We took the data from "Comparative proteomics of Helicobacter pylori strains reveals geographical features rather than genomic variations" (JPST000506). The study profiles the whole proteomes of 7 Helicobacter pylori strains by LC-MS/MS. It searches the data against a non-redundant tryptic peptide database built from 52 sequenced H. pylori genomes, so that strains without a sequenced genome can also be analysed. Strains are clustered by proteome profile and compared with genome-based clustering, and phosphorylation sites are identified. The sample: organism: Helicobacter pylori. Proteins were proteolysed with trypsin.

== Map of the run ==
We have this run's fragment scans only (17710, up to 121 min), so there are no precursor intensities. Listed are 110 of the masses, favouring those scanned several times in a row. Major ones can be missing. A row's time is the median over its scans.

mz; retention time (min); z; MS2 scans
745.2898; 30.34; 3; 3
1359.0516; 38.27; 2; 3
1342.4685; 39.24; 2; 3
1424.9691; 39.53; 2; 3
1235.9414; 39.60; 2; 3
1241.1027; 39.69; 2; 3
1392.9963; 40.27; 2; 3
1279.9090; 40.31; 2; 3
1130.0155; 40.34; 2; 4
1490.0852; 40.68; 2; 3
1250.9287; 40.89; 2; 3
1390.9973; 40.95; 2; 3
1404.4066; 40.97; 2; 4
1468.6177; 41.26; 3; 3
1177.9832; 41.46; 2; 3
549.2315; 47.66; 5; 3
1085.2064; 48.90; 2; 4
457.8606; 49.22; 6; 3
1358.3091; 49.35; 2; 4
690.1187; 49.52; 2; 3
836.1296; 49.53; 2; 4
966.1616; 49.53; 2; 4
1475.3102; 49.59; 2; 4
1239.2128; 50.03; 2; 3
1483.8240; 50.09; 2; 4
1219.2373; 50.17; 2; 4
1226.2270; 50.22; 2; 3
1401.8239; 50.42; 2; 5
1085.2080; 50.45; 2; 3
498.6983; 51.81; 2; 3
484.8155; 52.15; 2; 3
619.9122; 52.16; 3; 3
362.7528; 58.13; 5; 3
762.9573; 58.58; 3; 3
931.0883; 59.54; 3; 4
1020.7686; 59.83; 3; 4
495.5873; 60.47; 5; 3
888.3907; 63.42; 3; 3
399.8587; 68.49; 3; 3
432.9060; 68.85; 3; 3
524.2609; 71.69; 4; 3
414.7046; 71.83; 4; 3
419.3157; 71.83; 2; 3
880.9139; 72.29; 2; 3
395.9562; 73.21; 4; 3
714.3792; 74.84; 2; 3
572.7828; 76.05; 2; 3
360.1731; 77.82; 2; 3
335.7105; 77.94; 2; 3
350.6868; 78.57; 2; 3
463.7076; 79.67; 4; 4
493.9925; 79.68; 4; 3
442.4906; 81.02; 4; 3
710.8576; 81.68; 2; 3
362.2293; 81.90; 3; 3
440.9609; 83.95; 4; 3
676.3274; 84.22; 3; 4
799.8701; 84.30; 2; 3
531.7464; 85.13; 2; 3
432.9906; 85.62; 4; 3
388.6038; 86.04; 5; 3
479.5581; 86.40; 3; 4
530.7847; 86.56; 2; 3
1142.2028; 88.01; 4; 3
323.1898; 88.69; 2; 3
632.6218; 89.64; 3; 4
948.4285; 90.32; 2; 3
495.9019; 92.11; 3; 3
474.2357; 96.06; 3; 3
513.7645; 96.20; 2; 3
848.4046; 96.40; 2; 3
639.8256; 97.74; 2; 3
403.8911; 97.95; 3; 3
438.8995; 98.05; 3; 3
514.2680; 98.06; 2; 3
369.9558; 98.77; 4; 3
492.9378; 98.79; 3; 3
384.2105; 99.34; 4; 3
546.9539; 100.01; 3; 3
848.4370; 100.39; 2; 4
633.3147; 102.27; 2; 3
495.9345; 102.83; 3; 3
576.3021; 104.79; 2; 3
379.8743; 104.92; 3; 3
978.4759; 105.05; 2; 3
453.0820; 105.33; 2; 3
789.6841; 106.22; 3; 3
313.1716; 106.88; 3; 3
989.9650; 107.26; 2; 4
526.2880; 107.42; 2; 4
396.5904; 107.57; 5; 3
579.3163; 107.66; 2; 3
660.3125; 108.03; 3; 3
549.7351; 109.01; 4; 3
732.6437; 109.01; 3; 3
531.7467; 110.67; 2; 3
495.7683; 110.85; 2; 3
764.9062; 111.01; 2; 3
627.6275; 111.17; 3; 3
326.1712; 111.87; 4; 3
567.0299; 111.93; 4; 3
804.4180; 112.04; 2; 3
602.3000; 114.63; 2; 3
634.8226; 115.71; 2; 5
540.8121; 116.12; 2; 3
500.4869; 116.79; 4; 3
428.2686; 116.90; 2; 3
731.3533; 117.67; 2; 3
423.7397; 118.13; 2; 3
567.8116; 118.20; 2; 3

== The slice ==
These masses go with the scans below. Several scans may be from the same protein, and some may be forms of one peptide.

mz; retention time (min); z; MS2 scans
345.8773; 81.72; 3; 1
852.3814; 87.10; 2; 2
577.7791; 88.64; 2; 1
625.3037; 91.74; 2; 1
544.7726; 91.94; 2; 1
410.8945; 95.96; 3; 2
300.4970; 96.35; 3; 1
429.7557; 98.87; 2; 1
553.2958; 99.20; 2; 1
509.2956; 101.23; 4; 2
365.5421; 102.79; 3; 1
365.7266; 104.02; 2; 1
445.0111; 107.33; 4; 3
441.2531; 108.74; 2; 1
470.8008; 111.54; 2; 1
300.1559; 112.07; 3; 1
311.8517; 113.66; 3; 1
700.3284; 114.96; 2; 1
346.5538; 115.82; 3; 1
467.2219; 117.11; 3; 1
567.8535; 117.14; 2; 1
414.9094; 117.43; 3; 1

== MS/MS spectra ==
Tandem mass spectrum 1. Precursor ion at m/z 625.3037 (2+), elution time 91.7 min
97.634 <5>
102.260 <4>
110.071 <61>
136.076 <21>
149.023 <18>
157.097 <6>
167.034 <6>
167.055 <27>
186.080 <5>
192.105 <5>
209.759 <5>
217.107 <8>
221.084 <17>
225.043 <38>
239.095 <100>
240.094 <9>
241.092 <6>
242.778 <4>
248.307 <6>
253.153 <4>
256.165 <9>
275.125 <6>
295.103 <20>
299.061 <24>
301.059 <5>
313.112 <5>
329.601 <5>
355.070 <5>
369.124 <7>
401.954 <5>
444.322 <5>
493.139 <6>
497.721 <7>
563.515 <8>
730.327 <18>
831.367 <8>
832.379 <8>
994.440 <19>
Potential peptides: no reliable match

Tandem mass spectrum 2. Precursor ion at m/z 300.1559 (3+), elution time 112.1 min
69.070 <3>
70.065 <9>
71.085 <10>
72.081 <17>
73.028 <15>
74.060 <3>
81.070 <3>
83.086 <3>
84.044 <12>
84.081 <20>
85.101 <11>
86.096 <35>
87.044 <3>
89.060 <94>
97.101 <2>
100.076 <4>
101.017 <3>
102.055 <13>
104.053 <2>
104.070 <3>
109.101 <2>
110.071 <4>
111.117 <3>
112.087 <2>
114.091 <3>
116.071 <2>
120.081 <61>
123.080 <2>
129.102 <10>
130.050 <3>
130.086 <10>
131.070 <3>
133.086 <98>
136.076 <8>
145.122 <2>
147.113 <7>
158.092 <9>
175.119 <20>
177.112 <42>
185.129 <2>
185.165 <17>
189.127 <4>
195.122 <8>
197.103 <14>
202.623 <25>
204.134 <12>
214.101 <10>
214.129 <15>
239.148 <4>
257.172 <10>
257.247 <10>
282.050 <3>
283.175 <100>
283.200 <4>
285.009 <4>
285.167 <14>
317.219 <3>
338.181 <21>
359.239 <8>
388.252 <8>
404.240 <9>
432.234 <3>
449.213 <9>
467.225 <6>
Potential peptides:
* GRAFEYR (0.95)
Source protein: Probable transcriptional regulatory protein HP_0162 (HP_0162, O24970) (or a close relative)
Peak annotations: imm F = 120.081, y2+ = 338.181, y1+ = 175.119, b2+ = 214.129, b3+ = 285.167, b2-NH3+ = 197.103, imm E = 102.055, imm E-H2O = 84.044, a3+ = 257.172, a4+ = 404.240, y1-NH3+ = 158.092, y3-H2O+ = 449.213, imm Y = 136.076, y3+ = 467.225, b4+ = 432.234, imm R-NH3 = 112.087

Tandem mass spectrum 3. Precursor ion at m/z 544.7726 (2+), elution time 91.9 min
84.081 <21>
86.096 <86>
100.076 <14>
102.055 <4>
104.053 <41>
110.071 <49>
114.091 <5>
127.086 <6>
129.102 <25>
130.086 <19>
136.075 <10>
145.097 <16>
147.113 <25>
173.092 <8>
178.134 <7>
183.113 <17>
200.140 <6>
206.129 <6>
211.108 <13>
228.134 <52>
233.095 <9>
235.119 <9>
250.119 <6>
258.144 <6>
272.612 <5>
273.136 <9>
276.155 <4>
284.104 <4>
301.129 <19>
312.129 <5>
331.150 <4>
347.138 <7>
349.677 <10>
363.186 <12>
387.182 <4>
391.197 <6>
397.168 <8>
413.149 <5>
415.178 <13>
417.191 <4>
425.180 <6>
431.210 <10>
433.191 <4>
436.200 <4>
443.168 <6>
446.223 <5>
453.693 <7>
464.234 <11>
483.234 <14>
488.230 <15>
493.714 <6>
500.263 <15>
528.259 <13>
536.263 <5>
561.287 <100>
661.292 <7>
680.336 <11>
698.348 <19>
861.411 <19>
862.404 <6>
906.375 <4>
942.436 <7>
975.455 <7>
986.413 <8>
Potential peptides:
* LNYHPTSEK (0.75)
* anything else (0.25)
Peak annotations: y5+ = 561.287, imm L/I = 86.096, b2+ = 228.134, imm H = 110.071, y1+ = 147.113, y1-H2O+ = 129.102, imm K-NH3 = 84.081, y1-NH3+ = 130.086, y6+ = 698.348, int. YH = 301.129, y7+ = 861.411, a4+ = 500.263, y8++ = 488.230, b2-NH3+ = 211.108, b4+ = 528.259, y3+ = 363.186, y6-H2O+ = 680.336, y4+ = 464.234, imm Y = 136.075, y6++ = 349.677, y7++ = 431.210, int. HP = 235.119, int. YH-CO = 273.136, y8+ = 975.455, b8+ = 942.436, y2-H2O+ = 258.144, b3+ = 391.197, a2+ = 200.140, y4-H2O+ = 446.223, precursor-NH3++ = 536.263, y2+ = 276.155, imm E = 102.055

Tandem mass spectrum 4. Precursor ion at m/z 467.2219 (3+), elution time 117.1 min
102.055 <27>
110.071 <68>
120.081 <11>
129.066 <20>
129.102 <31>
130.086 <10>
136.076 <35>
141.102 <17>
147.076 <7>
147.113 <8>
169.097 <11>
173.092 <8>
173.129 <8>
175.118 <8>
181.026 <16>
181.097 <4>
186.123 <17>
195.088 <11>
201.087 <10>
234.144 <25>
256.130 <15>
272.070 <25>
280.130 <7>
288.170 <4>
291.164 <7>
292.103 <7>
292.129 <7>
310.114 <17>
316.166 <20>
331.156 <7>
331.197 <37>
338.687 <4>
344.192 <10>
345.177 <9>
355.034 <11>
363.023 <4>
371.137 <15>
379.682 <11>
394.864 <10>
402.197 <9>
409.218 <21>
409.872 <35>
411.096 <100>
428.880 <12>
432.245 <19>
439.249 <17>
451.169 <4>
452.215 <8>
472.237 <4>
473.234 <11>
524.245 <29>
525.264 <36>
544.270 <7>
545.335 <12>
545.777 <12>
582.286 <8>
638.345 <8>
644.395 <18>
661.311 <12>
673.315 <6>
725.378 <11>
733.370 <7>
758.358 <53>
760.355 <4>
Potential peptides:
* DGHFK(+57.02)PHDFSR (0.90)
Source protein: Alcohol dehydrogenase (BIZ48_05780, A0A1Q9J8M6)
Peak annotations: imm H = 110.071, y6+ = 758.358, y9+++ = 409.872, y4+ = 524.245, y3+ = 409.218, b3+ = 310.114, y8++ = 545.777, y10+++ = 428.880, y6++ = 379.682, imm F = 120.081, y1+ = 175.118, b3-H2O+ = 292.103, y5++ = 331.156, y7++ = 472.237

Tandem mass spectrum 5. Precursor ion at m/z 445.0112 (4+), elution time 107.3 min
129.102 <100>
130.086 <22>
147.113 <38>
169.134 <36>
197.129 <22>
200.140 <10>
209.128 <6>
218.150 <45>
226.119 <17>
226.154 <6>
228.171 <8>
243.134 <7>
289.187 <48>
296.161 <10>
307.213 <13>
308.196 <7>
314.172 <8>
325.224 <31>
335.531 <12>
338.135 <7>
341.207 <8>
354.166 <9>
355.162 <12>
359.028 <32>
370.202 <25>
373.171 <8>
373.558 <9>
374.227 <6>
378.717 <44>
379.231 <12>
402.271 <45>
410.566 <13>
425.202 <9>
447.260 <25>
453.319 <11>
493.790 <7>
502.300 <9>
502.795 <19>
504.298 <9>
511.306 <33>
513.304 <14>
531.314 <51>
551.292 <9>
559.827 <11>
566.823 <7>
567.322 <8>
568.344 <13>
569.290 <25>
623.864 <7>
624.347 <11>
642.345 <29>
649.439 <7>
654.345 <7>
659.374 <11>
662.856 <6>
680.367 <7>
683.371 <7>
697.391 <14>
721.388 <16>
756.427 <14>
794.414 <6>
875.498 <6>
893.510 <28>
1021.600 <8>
Potential peptides:
* KPVKPVKEDPQELAAK (0.99)
Source protein: PDZ domain-containing protein (F7218_02155, A0A7K1NZ75)
Peak annotations: y1-H2O+ = 129.102, y5+ = 531.314, y3+ = 289.187, y2+ = 218.150, y4+ = 402.271, y7++ = 378.717, y1+ = 147.113, int. PV-CO = 169.134, b9++ = 511.306, b3+ = 325.224, y6-NH3+ = 642.345, int. PVKED = 569.290, y7-NH3++ = 370.202, int. PV = 197.129, y1-NH3+ = 130.086, b9-NH3++ = 502.795, int. PQ = 226.119, y5-H2O+ = 513.304, y7+ = 756.427, b3-H2O+ = 307.213, int. PQE = 355.162, b10++ = 559.827, y6+ = 659.374, b4+ = 453.319, y2-H2O+ = 200.140, int. ELA-H2O = 296.161, b9-H2O++ = 502.300, b10+++ = 373.558, int. VK = 228.171, b9+++ = 341.207, int. ELA = 314.172, int. KED = 373.171, b9+ = 1021.600, b6+ = 649.439, y12-NH3++ = 654.345, b11++ = 623.864, int. EL = 243.134, b3-NH3+ = 308.196, y12++ = 662.856, b2-NH3+ = 209.128, b2+ = 226.154

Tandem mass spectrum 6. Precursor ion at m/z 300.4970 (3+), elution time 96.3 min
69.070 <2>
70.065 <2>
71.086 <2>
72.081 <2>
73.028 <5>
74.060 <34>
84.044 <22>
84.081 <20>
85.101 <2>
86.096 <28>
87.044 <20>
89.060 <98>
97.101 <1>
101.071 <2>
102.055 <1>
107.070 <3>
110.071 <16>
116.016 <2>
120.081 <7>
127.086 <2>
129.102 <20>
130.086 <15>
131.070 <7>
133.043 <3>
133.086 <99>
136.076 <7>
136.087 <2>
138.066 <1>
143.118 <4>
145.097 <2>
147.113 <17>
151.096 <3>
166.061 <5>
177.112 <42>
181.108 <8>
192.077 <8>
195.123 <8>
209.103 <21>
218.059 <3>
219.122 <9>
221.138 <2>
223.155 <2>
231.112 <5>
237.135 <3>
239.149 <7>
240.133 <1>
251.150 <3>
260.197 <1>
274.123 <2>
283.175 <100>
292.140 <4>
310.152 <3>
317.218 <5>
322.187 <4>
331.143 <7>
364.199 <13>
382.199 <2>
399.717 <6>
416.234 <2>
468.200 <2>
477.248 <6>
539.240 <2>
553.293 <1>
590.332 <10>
Potential peptides:
* TAHLC(+57.02)GIK (0.99)
Source protein: Cyclic dehypoxanthine futalosine synthase (mqnC, A0A1A9H8C2)
Peak annotations: y1++ = 74.060, imm L/I = 86.096, y1-H2O+ = 129.102, imm K-NH3 = 84.081, y1+ = 147.113, imm H = 110.071, y1-NH3+ = 130.086, y6++ = 364.199, y5+ = 590.332, int. LC(+57.02)G = 331.143, y7++ = 399.717, y4+ = 477.248, y3+ = 317.218, int. AHL = 322.187, b5++ = 292.140, imm C(cam) = 133.043, b3+ = 310.152, a2+ = 145.097, int. HLC(+57.02)G = 468.200, y2+ = 260.197

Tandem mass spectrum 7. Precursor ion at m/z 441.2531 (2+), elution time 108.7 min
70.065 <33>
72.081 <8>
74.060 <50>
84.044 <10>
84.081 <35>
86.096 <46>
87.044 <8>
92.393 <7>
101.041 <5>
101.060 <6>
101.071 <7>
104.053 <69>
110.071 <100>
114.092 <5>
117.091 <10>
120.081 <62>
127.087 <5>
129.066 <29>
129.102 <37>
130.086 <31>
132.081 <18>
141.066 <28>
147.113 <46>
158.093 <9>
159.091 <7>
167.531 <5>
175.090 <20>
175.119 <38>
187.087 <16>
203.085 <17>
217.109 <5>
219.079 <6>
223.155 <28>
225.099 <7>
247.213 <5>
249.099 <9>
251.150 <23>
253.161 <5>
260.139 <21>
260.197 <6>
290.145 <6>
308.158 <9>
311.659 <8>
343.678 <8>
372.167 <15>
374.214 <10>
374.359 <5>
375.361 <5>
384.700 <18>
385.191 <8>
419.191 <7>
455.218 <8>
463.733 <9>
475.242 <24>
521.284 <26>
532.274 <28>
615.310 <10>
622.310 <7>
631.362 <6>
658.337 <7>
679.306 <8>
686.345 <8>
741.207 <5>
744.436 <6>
Potential peptides:
* HLSHFLK (0.90)
Source protein: Bifunctional dihydropteroate synthase/dihydropteroate reductase (folP, O25830)
Peak annotations: imm H = 110.071, imm F = 120.081, imm L/I = 86.096, y1+ = 147.113, y1-H2O+ = 129.102, imm K-NH3 = 84.081, y1-NH3+ = 130.086, a2+ = 223.155, b4+ = 475.242, b2+ = 251.150, int. SHF = 372.167, b5++ = 311.659, b5+ = 622.310, y5+ = 631.362, y2+ = 260.197, y6+ = 744.436

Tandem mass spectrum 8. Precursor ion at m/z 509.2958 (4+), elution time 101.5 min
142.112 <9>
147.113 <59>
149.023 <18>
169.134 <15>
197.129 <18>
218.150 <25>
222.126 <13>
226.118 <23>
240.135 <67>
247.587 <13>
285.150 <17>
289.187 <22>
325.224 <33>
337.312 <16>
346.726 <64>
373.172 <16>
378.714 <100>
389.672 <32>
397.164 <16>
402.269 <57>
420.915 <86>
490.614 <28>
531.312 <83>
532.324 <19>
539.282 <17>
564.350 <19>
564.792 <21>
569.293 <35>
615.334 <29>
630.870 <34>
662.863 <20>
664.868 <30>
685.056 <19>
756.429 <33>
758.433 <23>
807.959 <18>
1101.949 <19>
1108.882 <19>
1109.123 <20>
Against scan 5, this peptide measures about 257.14 Da heavier. Shared peaks include that scan's y1+, y2+, y3+, y4+, y5+, y7+, y7++ and y12++.
Potential peptides:
* EKKPVKPVKEDPQELAAK (0.90)
Source protein: PDZ domain-containing protein (F7218_02155, A0A7K1NZ75)
Peak annotations: y7++ = 378.714, y5+ = 531.312, b2-H2O+ = 240.135, b6-H2O++ = 346.726, y1+ = 147.113, y4+ = 402.269, int. PVKED = 569.293, b11-H2O++ = 630.870, y7+ = 756.429, int. KPV = 325.224, y2+ = 218.150, int. PQ = 226.118, y3+ = 289.187, y10++ = 564.792, y12++ = 662.863, b5-H2O+ = 564.350, int. PV = 197.129, int. PQELA = 539.282, int. KED = 373.172, int. PV-CO = 169.134

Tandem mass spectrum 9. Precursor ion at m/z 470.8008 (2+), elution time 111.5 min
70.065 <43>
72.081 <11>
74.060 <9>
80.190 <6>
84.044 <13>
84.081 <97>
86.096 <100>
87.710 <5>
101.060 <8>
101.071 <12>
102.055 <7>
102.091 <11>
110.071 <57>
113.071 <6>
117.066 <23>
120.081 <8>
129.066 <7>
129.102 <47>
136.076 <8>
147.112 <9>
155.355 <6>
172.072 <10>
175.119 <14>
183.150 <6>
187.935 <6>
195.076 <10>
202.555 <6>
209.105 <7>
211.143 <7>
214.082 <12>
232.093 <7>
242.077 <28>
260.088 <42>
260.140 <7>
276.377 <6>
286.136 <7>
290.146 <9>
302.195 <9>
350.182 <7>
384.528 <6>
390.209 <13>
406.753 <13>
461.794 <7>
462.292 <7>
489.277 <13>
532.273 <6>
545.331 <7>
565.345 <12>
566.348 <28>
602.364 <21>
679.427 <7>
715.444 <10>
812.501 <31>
Potential peptides:
* KPLLVGASR (0.99)
Source protein: Bifunctional dihydropteroate synthase/dihydropteroate reductase (folP, O25830)
Peak annotations: imm L/I = 86.096, imm K-NH3 = 84.081, imm P = 70.065, y8+ = 812.501, y6+ = 602.364, y1+ = 175.119, y4+ = 390.209, y8++ = 406.753, y5+ = 489.277, imm V = 72.081, y7+ = 715.444, precursor-NH3++ = 462.292, precursor-H2O++ = 461.794

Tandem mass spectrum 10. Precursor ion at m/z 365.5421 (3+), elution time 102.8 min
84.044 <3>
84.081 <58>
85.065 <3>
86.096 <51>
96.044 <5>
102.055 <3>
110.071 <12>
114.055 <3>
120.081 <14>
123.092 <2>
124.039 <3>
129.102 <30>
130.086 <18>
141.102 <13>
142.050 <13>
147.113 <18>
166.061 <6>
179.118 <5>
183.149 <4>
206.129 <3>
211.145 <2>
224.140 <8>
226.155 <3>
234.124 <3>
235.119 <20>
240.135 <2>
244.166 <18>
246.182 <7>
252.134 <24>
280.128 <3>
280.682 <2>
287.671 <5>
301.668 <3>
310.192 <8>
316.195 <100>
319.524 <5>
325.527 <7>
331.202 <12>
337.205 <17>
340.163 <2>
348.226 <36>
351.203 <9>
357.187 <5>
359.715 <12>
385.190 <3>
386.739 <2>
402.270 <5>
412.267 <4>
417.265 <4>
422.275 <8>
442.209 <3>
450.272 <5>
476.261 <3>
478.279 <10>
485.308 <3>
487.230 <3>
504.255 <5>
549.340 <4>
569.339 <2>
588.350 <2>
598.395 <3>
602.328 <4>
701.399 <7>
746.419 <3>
Potential peptides:
* (+57.02)-KGNFIPHPK (0.35)
* K(+57.02)GNFIPHPK (0.10)
* anything else (0.55)
The peaks do not settle the modification site.
Source protein: Fumarate reductase flavoprotein subunit (frdA, O06913), if the peptide is right
Peak annotations for the first candidate: imm K-NH3 = 84.081, imm L/I = 86.096, y1-H2O+ = 129.102, y1-NH3+ = 130.086, y1+ = 147.113, y2+ = 244.166, imm F = 120.081, imm H = 110.071, y4+ = 478.279, y5-NH3++ = 287.671, b4+ = 504.255, b3+ = 357.187, y2-H2O+ = 226.155, b4-NH3+ = 487.230, a4+ = 476.261, b3-NH3+ = 340.163

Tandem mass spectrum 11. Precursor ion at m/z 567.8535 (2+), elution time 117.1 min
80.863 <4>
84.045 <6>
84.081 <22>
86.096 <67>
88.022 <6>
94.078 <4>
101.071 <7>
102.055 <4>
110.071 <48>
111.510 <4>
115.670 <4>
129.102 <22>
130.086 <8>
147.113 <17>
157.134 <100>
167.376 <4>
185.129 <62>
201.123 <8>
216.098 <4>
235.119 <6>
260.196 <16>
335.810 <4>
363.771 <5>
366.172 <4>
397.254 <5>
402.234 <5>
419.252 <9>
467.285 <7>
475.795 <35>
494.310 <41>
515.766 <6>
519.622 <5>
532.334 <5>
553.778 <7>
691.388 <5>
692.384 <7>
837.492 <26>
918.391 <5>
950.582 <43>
Potential peptides:
* ALLSQKPHLK (0.50)
* AILSQKPHLK (0.50)
Leucine and isoleucine cannot be told apart here.
Source protein: Ribosomal RNA small subunit methyltransferase H (rsmH, A0AAE7P806)
Peak annotations for the first candidate: a2+ = 157.134, imm L/I = 86.096, b2+ = 185.129, imm H = 110.071, y8+ = 950.582, y4+ = 494.310, y8++ = 475.795, y7+ = 837.492, y1-H2O+ = 129.102, imm K-NH3 = 84.081, y1+ = 147.113, y2+ = 260.196, y7++ = 419.252, y1-NH3+ = 130.086, int. LS = 201.123, imm Q = 101.071, y8-NH3++ = 467.285, int. PH = 235.119, imm Q-NH3 = 84.045, y9++ = 532.334, y3+ = 397.254, int. SQ = 216.098

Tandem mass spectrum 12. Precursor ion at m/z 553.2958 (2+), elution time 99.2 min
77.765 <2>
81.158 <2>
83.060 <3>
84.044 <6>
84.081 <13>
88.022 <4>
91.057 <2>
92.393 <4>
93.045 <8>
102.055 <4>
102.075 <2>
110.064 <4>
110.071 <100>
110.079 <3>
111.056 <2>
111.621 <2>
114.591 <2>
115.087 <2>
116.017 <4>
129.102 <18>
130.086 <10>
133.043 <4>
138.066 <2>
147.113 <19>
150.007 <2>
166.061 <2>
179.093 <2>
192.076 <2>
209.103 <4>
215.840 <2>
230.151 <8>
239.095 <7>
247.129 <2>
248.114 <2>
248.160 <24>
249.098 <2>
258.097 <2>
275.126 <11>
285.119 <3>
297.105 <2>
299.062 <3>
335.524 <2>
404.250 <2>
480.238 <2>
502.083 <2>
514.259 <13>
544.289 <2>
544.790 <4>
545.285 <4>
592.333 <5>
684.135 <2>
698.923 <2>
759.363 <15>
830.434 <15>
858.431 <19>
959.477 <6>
Potential peptides:
* RELDTSGVTK (0.99)
Source protein: Plasminogen-binding protein PgbA (pgbA, O25249)
Peak annotations: y2+ = 248.160, y1+ = 147.113, b8+ = 858.431, y1-H2O+ = 129.102, a8+ = 830.434, b7+ = 759.363, imm K-NH3 = 84.081, b4+ = 514.259, y1-NH3+ = 130.086, y2-H2O+ = 230.151, imm E-H2O = 84.044, b9+ = 959.477, y6+ = 592.333, imm E = 102.055, precursor-H2O++ = 544.289, b9++ = 480.238, y4+ = 404.250

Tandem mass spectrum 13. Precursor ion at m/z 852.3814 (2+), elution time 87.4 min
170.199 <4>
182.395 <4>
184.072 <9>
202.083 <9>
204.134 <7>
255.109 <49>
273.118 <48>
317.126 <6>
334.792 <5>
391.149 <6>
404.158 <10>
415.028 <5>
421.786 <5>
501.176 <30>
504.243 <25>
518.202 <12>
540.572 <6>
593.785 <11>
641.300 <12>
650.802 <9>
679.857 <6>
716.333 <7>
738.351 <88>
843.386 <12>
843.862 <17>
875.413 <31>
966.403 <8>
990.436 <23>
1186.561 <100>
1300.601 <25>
Potential peptides:
* (+57.02)-GSAMNPVDHPHGGGEGK (0.70)
* anything else (0.30)
Source protein: Large ribosomal subunit protein uL2 (rplB, P56030), if the peptide is right
Peak annotations: y12+ = 1186.561, y8+ = 738.351, b3-H2O+ = 255.109, b3+ = 273.118, y9+ = 875.413, b5-NH3+ = 501.176, y6+ = 504.243, y13+ = 1300.601, y10+ = 990.436, precursor-NH3++ = 843.862, precursor-H2O++ = 843.386, b5+ = 518.202, y7+ = 641.300, y12++ = 593.785, b4+ = 404.158, y13++ = 650.802, b2-H2O+ = 184.072, b2+ = 202.083, b9+ = 966.403, y2+ = 204.134, y14++ = 716.333, int. AMN = 317.126

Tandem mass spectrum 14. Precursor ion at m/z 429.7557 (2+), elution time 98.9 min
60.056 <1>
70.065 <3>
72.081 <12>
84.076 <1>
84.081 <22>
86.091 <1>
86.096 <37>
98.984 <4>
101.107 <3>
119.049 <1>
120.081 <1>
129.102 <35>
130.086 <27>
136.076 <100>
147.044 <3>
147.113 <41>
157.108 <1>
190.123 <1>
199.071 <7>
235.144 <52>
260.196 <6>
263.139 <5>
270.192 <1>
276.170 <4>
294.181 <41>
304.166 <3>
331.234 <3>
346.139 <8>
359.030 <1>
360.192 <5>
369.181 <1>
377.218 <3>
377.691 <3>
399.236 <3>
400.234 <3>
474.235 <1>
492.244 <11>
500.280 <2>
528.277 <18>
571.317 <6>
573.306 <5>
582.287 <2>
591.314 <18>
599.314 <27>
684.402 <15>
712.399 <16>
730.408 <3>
Potential peptides:
* RLEEALK (0.95)
Source protein: Fumarate reductase flavoprotein subunit (frdA, O06913)
Peak annotations: y1+ = 147.113, imm L/I = 86.096, y1-H2O+ = 129.102, b5+ = 599.314, y1-NH3+ = 130.086, imm K-NH3 = 84.081, b4+ = 528.277, b6+ = 712.399, a6+ = 684.402, y2+ = 260.196, a5+ = 571.317, b3+ = 399.236, y3+ = 331.234, imm K = 101.107, b5-NH3+ = 582.287, a4+ = 500.280, b2+ = 270.192

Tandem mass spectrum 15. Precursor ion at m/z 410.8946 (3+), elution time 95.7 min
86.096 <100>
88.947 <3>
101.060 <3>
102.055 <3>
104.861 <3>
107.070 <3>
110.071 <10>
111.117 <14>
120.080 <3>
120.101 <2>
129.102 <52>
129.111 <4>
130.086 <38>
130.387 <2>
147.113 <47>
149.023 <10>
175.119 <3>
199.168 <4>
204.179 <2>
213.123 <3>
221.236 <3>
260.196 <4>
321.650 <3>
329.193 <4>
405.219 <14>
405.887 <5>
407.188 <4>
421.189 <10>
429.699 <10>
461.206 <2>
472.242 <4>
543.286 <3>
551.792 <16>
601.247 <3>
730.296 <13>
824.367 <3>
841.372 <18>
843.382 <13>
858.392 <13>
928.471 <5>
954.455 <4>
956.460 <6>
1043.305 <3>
Potential peptides:
* KEERDAEILK (0.99)
Source protein: Fumarate reductase flavoprotein subunit (frdA, O06913)
Peak annotations: imm L/I = 86.096, y1-H2O+ = 129.102, y1+ = 147.113, y1-NH3+ = 130.086, b7-NH3+ = 841.372, y9++ = 551.792, precursor-NH3+++ = 405.219, b7+ = 858.392, b7++ = 429.699, b7-NH3++ = 421.189, y2+ = 260.196, b8-NH3+ = 954.455, imm E = 102.055, b4+ = 543.286

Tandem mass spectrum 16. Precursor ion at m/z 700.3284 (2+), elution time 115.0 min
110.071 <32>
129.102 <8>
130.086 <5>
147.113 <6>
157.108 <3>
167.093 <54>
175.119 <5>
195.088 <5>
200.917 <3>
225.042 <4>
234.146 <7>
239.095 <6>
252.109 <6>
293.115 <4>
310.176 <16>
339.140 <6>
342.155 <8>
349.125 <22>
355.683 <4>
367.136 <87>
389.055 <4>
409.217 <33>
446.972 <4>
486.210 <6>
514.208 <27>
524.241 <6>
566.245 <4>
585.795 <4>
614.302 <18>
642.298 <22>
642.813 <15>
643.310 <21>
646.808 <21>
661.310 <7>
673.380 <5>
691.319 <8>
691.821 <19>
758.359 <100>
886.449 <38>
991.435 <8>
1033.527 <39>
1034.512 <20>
Potential peptides:
* DGH(+57.02)FKPHDFSR (0.50)
* (+57.02)-DGHFKPHDFSR (0.20)
* D(+57.02)GHFKPHDFSR (0.05)
* anything else (0.25)
The peaks do not settle the modification site.
Source protein: Alcohol dehydrogenase (BIZ48_05780, A0A1Q9J8M6), if the peptide is right
Peak annotations for the first candidate: y6+ = 758.359, b3+ = 367.136, y8+ = 1033.527, y7+ = 886.449, y3+ = 409.217, imm H = 110.071, b4+ = 514.208, b5+ = 642.298, b3-H2O+ = 349.125, y10++ M+1 = 643.310, precursor-NH3++ = 691.821, y9++ = 614.302, y10++ = 642.813, precursor-H2O++ = 691.319, int. H(+57.02)F = 342.155, b8+ = 991.435, y5+ = 661.310, int. GH(+57.02) = 252.109, a4+ = 486.210, a3+ = 339.140, y4+ = 524.241, y1+ = 175.119, y1-H2O+ = 157.108

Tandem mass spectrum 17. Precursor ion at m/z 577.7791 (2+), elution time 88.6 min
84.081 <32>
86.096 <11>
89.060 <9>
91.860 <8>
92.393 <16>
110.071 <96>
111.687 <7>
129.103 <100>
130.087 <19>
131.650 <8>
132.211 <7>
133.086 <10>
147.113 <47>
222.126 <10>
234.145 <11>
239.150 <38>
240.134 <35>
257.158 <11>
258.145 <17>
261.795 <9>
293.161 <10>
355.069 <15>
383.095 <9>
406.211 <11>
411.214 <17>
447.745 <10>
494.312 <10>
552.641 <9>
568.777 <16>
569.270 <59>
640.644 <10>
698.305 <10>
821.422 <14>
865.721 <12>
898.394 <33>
Potential peptides:
* QKAEEYMQK (0.99)
Source protein: beta-lactamase (EGW01_02470, A0A3N5D2H5)
Peak annotations: y1-H2O+ = 129.103, y4+ = 569.270, y1+ = 147.113, b2-H2O+ = 239.150, b2-NH3+ = 240.134, y7+ = 898.394, imm K-NH3 = 84.081, y1-NH3+ = 130.087, y2-NH3+ = 258.145, precursor-H2O++ = 568.777, y3+ = 406.211, b2+ = 257.158, y5+ = 698.305

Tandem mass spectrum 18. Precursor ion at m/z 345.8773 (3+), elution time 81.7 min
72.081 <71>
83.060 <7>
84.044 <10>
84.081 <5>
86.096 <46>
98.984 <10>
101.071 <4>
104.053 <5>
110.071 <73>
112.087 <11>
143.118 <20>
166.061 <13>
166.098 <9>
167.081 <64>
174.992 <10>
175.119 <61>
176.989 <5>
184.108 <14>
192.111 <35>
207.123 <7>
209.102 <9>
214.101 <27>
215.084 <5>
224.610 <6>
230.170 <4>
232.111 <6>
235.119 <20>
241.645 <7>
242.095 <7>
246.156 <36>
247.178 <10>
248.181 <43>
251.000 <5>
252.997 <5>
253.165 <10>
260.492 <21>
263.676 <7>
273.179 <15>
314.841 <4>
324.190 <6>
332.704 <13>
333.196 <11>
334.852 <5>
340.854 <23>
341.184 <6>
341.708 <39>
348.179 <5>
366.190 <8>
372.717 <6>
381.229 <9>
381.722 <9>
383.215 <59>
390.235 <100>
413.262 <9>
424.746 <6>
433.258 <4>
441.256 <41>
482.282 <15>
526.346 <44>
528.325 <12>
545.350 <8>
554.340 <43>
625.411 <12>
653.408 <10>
Potential peptides:
* (+57.02)-LRGGIVHAR (0.80)
* anything else (0.20)
Source protein: Acetone carboxylase subunit alpha (F7209_03990, A0ABD6HIV7), if the peptide is right
Peak annotations: imm H = 110.071, imm V = 72.081, y1+ = 175.119, y3+ = 383.215, imm L/I = 86.096, a5+ = 526.346, b5+ = 554.340, b4+ = 441.256, y2+ = 246.156, y3++ = 192.111, a1+ = 143.118, y4+ = 482.282, b3-NH3++ = 184.108, a6+ = 625.411, imm R-NH3 = 112.087, b6+ = 653.408, int. HA = 209.102, a4+ = 413.262, y3-NH3+ = 366.190, y4++ = 241.645, y8-NH3++ = 424.746, y8++ = 433.258

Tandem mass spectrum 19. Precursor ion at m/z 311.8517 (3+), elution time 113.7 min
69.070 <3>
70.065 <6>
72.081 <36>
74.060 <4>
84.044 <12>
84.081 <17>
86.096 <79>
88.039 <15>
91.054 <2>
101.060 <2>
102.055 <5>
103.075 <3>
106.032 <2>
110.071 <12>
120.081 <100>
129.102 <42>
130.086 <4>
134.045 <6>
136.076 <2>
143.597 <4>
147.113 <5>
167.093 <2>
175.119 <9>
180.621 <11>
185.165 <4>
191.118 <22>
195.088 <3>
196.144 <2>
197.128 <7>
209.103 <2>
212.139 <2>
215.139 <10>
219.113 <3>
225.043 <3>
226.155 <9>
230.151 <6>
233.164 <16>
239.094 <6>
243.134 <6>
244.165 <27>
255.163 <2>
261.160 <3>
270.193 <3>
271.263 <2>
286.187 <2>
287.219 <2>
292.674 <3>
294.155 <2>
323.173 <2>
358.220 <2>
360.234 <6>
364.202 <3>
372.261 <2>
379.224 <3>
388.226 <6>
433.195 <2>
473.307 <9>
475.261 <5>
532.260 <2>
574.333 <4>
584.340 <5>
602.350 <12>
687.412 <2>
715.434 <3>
Potential peptides:
* AFLETKPK (0.99)
Source protein: Dihydrofolate synthase/folylpolyglutamate synthase (A0A6F8ESS2)
Peak annotations: imm F = 120.081, imm L/I = 86.096, y1-H2O+ = 129.102, y2+ = 244.165, a2+ = 191.118, imm K-NH3 = 84.081, int. FL-CO = 233.164, y5+ = 602.350, imm E-H2O = 84.044, int. LE-CO = 215.139, y4+ = 473.307, y2-H2O+ = 226.155, int. TK = 230.151, int. LE = 243.134, imm P = 70.065, y1+ = 147.113, imm E = 102.055, y5-H2O+ = 584.340, y1-NH3+ = 130.086, y1++ = 74.060, int. FL = 261.160, b2+ = 219.113, y5-H2O++ = 292.674, y6+ = 715.434, y3+ = 372.261, int. TK-H2O = 212.139, y6++ = 358.220

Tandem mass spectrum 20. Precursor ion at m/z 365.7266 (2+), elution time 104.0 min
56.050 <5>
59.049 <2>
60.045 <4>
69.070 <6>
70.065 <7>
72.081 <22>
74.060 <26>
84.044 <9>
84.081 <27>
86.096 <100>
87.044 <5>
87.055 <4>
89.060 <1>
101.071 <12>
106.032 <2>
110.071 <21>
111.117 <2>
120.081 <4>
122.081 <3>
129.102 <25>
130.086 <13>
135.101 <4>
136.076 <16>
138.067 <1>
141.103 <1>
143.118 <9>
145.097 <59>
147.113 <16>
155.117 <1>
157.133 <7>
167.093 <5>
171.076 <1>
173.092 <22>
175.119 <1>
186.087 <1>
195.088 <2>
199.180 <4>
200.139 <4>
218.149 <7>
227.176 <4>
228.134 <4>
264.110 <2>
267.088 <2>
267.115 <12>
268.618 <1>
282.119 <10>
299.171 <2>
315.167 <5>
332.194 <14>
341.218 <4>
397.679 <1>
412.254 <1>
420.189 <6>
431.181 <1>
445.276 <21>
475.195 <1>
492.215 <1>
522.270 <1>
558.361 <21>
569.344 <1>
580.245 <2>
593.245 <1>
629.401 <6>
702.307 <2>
Potential peptides:
* TAILNAK (0.99)
Source protein: Probable transcriptional regulatory protein HP_0162 (HP_0162, O24970) (or a close relative)
Peak annotations: imm L/I = 86.096, a2+ = 145.097, imm K-NH3 = 84.081, a1+ = 74.060, y1-H2O+ = 129.102, b2+ = 173.092, y5+ = 558.361, y4+ = 445.276, y1+ = 147.113, y3+ = 332.194, y1-NH3+ = 130.086, y2+ = 218.149, y6+ = 629.401, y3-NH3+ = 315.167, int. LN = 228.134, imm N = 87.055, int. IL = 227.176, int. ILN = 341.218, int. IL-CO = 199.180, y2-H2O+ = 200.139, int. LNA = 299.171, int. NA = 186.087, int. AILN = 412.254

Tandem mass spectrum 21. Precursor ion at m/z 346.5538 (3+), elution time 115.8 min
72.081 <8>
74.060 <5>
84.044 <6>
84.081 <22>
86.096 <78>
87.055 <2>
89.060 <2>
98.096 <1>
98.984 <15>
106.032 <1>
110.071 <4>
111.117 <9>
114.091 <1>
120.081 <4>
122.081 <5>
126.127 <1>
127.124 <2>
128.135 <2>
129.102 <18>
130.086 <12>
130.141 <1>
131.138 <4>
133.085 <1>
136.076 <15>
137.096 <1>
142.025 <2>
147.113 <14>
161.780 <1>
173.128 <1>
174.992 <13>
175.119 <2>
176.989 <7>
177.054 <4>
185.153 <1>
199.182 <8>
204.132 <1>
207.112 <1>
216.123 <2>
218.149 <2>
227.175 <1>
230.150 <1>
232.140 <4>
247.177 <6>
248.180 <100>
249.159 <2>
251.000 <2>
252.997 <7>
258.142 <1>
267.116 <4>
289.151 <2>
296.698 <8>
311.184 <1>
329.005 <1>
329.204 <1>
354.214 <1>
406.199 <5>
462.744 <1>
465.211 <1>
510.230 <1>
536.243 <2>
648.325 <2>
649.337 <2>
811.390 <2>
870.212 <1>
Potential peptides:
* IIGTHKGLAK (0.30)
* anything else (0.70)
Source protein: Type III restriction enzyme, res subunit (HPATCC43504_00864, A0AAD1G3Z5), if the peptide is right
Peak annotations: imm L/I = 86.096, imm K-NH3 = 84.081, y1-H2O+ = 129.102, y1+ = 147.113, y1-NH3+ = 130.086, a2+ = 199.182, y1++ = 74.060, imm H = 110.071, y2+ = 218.149, b7++ = 354.214, b2+ = 227.175

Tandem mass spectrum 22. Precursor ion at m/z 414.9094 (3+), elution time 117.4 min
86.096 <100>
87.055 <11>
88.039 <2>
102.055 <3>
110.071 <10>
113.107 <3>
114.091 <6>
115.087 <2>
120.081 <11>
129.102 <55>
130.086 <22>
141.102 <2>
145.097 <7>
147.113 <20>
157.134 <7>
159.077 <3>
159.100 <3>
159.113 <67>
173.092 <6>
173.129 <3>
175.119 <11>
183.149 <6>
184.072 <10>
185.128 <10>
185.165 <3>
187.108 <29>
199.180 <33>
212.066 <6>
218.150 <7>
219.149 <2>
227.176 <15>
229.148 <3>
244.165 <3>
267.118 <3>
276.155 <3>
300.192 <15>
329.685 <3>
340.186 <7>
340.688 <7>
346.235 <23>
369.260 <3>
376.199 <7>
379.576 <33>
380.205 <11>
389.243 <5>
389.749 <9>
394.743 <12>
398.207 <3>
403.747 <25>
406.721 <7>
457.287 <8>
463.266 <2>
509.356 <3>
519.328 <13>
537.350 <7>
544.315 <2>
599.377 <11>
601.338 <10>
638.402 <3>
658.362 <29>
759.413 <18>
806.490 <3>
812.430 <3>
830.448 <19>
Potential peptides:
* SVIIATGGSPK(+57.02)R (0.75)
* anything else (0.25)
Source protein: Thioredoxin reductase (trxB, P56431), if the peptide is right
Peak annotations: imm L/I = 86.096, a2+ = 159.113, int. II-CO = 199.180, b2+ = 187.108, y6+ = 658.362, y8+ = 830.448, y7+ = 759.413, int. II = 227.176, b3+ = 300.192, y1+ = 175.119, y7++ = 380.205, y5+ = 601.338, int. IA = 185.128, y3+ = 457.287, int. IA-CO = 157.134, int. AT-CO = 145.097, y8-H2O++ = 406.721, int. AT = 173.092, int. TG = 159.077, y6++ = 329.685, y3++ = 229.148, y8-H2O+ = 812.430, y9-H2O++ = 463.266, y4+ = 544.315

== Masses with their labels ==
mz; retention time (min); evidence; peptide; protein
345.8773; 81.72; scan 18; (+57.02)-LRGGIVHAR (uncertain); Acetone carboxylase subunit alpha (A0ABD6HIV7), if the peptide is right
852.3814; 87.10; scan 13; (+57.02)-GSAMNPVDHPHGGGEGK (uncertain); rplB, if the peptide is right
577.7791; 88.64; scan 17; QKAEEYMQK; beta-lactamase (A0A3N5D2H5)
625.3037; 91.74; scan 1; unassigned; -
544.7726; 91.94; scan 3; LNYHPTSEK (uncertain); -
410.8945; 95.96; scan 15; KEERDAEILK; frdA
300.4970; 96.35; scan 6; TAHLC(+57.02)GIK; mqnC
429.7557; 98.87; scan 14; RLEEALK; frdA
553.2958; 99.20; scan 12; RELDTSGVTK; pgbA
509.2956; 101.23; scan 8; EKKPVKPVKEDPQELAAK; PDZ domain-containing protein (A0A7K1NZ75)
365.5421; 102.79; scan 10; (+57.02)-KGNFIPHPK (only a guess); frdA, if the peptide is right
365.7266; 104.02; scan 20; TAILNAK; HP_0162 (or a close relative)
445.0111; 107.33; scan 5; KPVKPVKEDPQELAAK; PDZ domain-containing protein (A0A7K1NZ75)
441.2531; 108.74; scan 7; HLSHFLK; folP
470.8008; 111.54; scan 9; KPLLVGASR; folP
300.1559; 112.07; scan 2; GRAFEYR; HP_0162 (or a close relative)
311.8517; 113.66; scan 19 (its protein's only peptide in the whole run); AFLETKPK; Dihydrofolate synthase/folylpolyglutamate synthase (A0A6F8ESS2) (rests on one peptide)
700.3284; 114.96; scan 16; DGH(+57.02)FKPHDFSR (only a guess); Alcohol dehydrogenase (A0A1Q9J8M6), if the peptide is right
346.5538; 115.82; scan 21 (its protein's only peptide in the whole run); IIGTHKGLAK (only a guess); Type III restriction enzyme, res subunit (A0AAD1G3Z5), if the peptide is right (rests on one peptide)
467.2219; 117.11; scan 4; DGHFK(+57.02)PHDFSR; Alcohol dehydrogenase (A0A1Q9J8M6)
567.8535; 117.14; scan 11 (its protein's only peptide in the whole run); ALLSQKPHLK (I or L uncertain); rsmH (rests on one peptide)
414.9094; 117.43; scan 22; SVIIATGGSPK(+57.02)R (uncertain); trxB, if the peptide is right

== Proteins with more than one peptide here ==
- Scans 2 and 20: 2 peptides of Probable transcriptional regulatory protein HP_0162 (HP_0162, O24970). These scans cover residues 2-8 and 49-55 of its 240 residues. Each could also come from a close relative.
- Scans 5 and 8: 2 peptides of PDZ domain-containing protein (F7218_02155, A0A7K1NZ75). These scans cover residues 30-47 of its 459 residues.
- Scans 7 and 9: 2 peptides of Bifunctional dihydropteroate synthase/dihydropteroate reductase (folP, O25830). These scans cover residues 307-313 and 316-324 of its 380 residues.
- Scans 14 and 15: 2 peptides of Fumarate reductase flavoprotein subunit (frdA, O06913). These scans cover residues 513-519 and 636-645 of its 714 residues. Scan 10 may belong here too.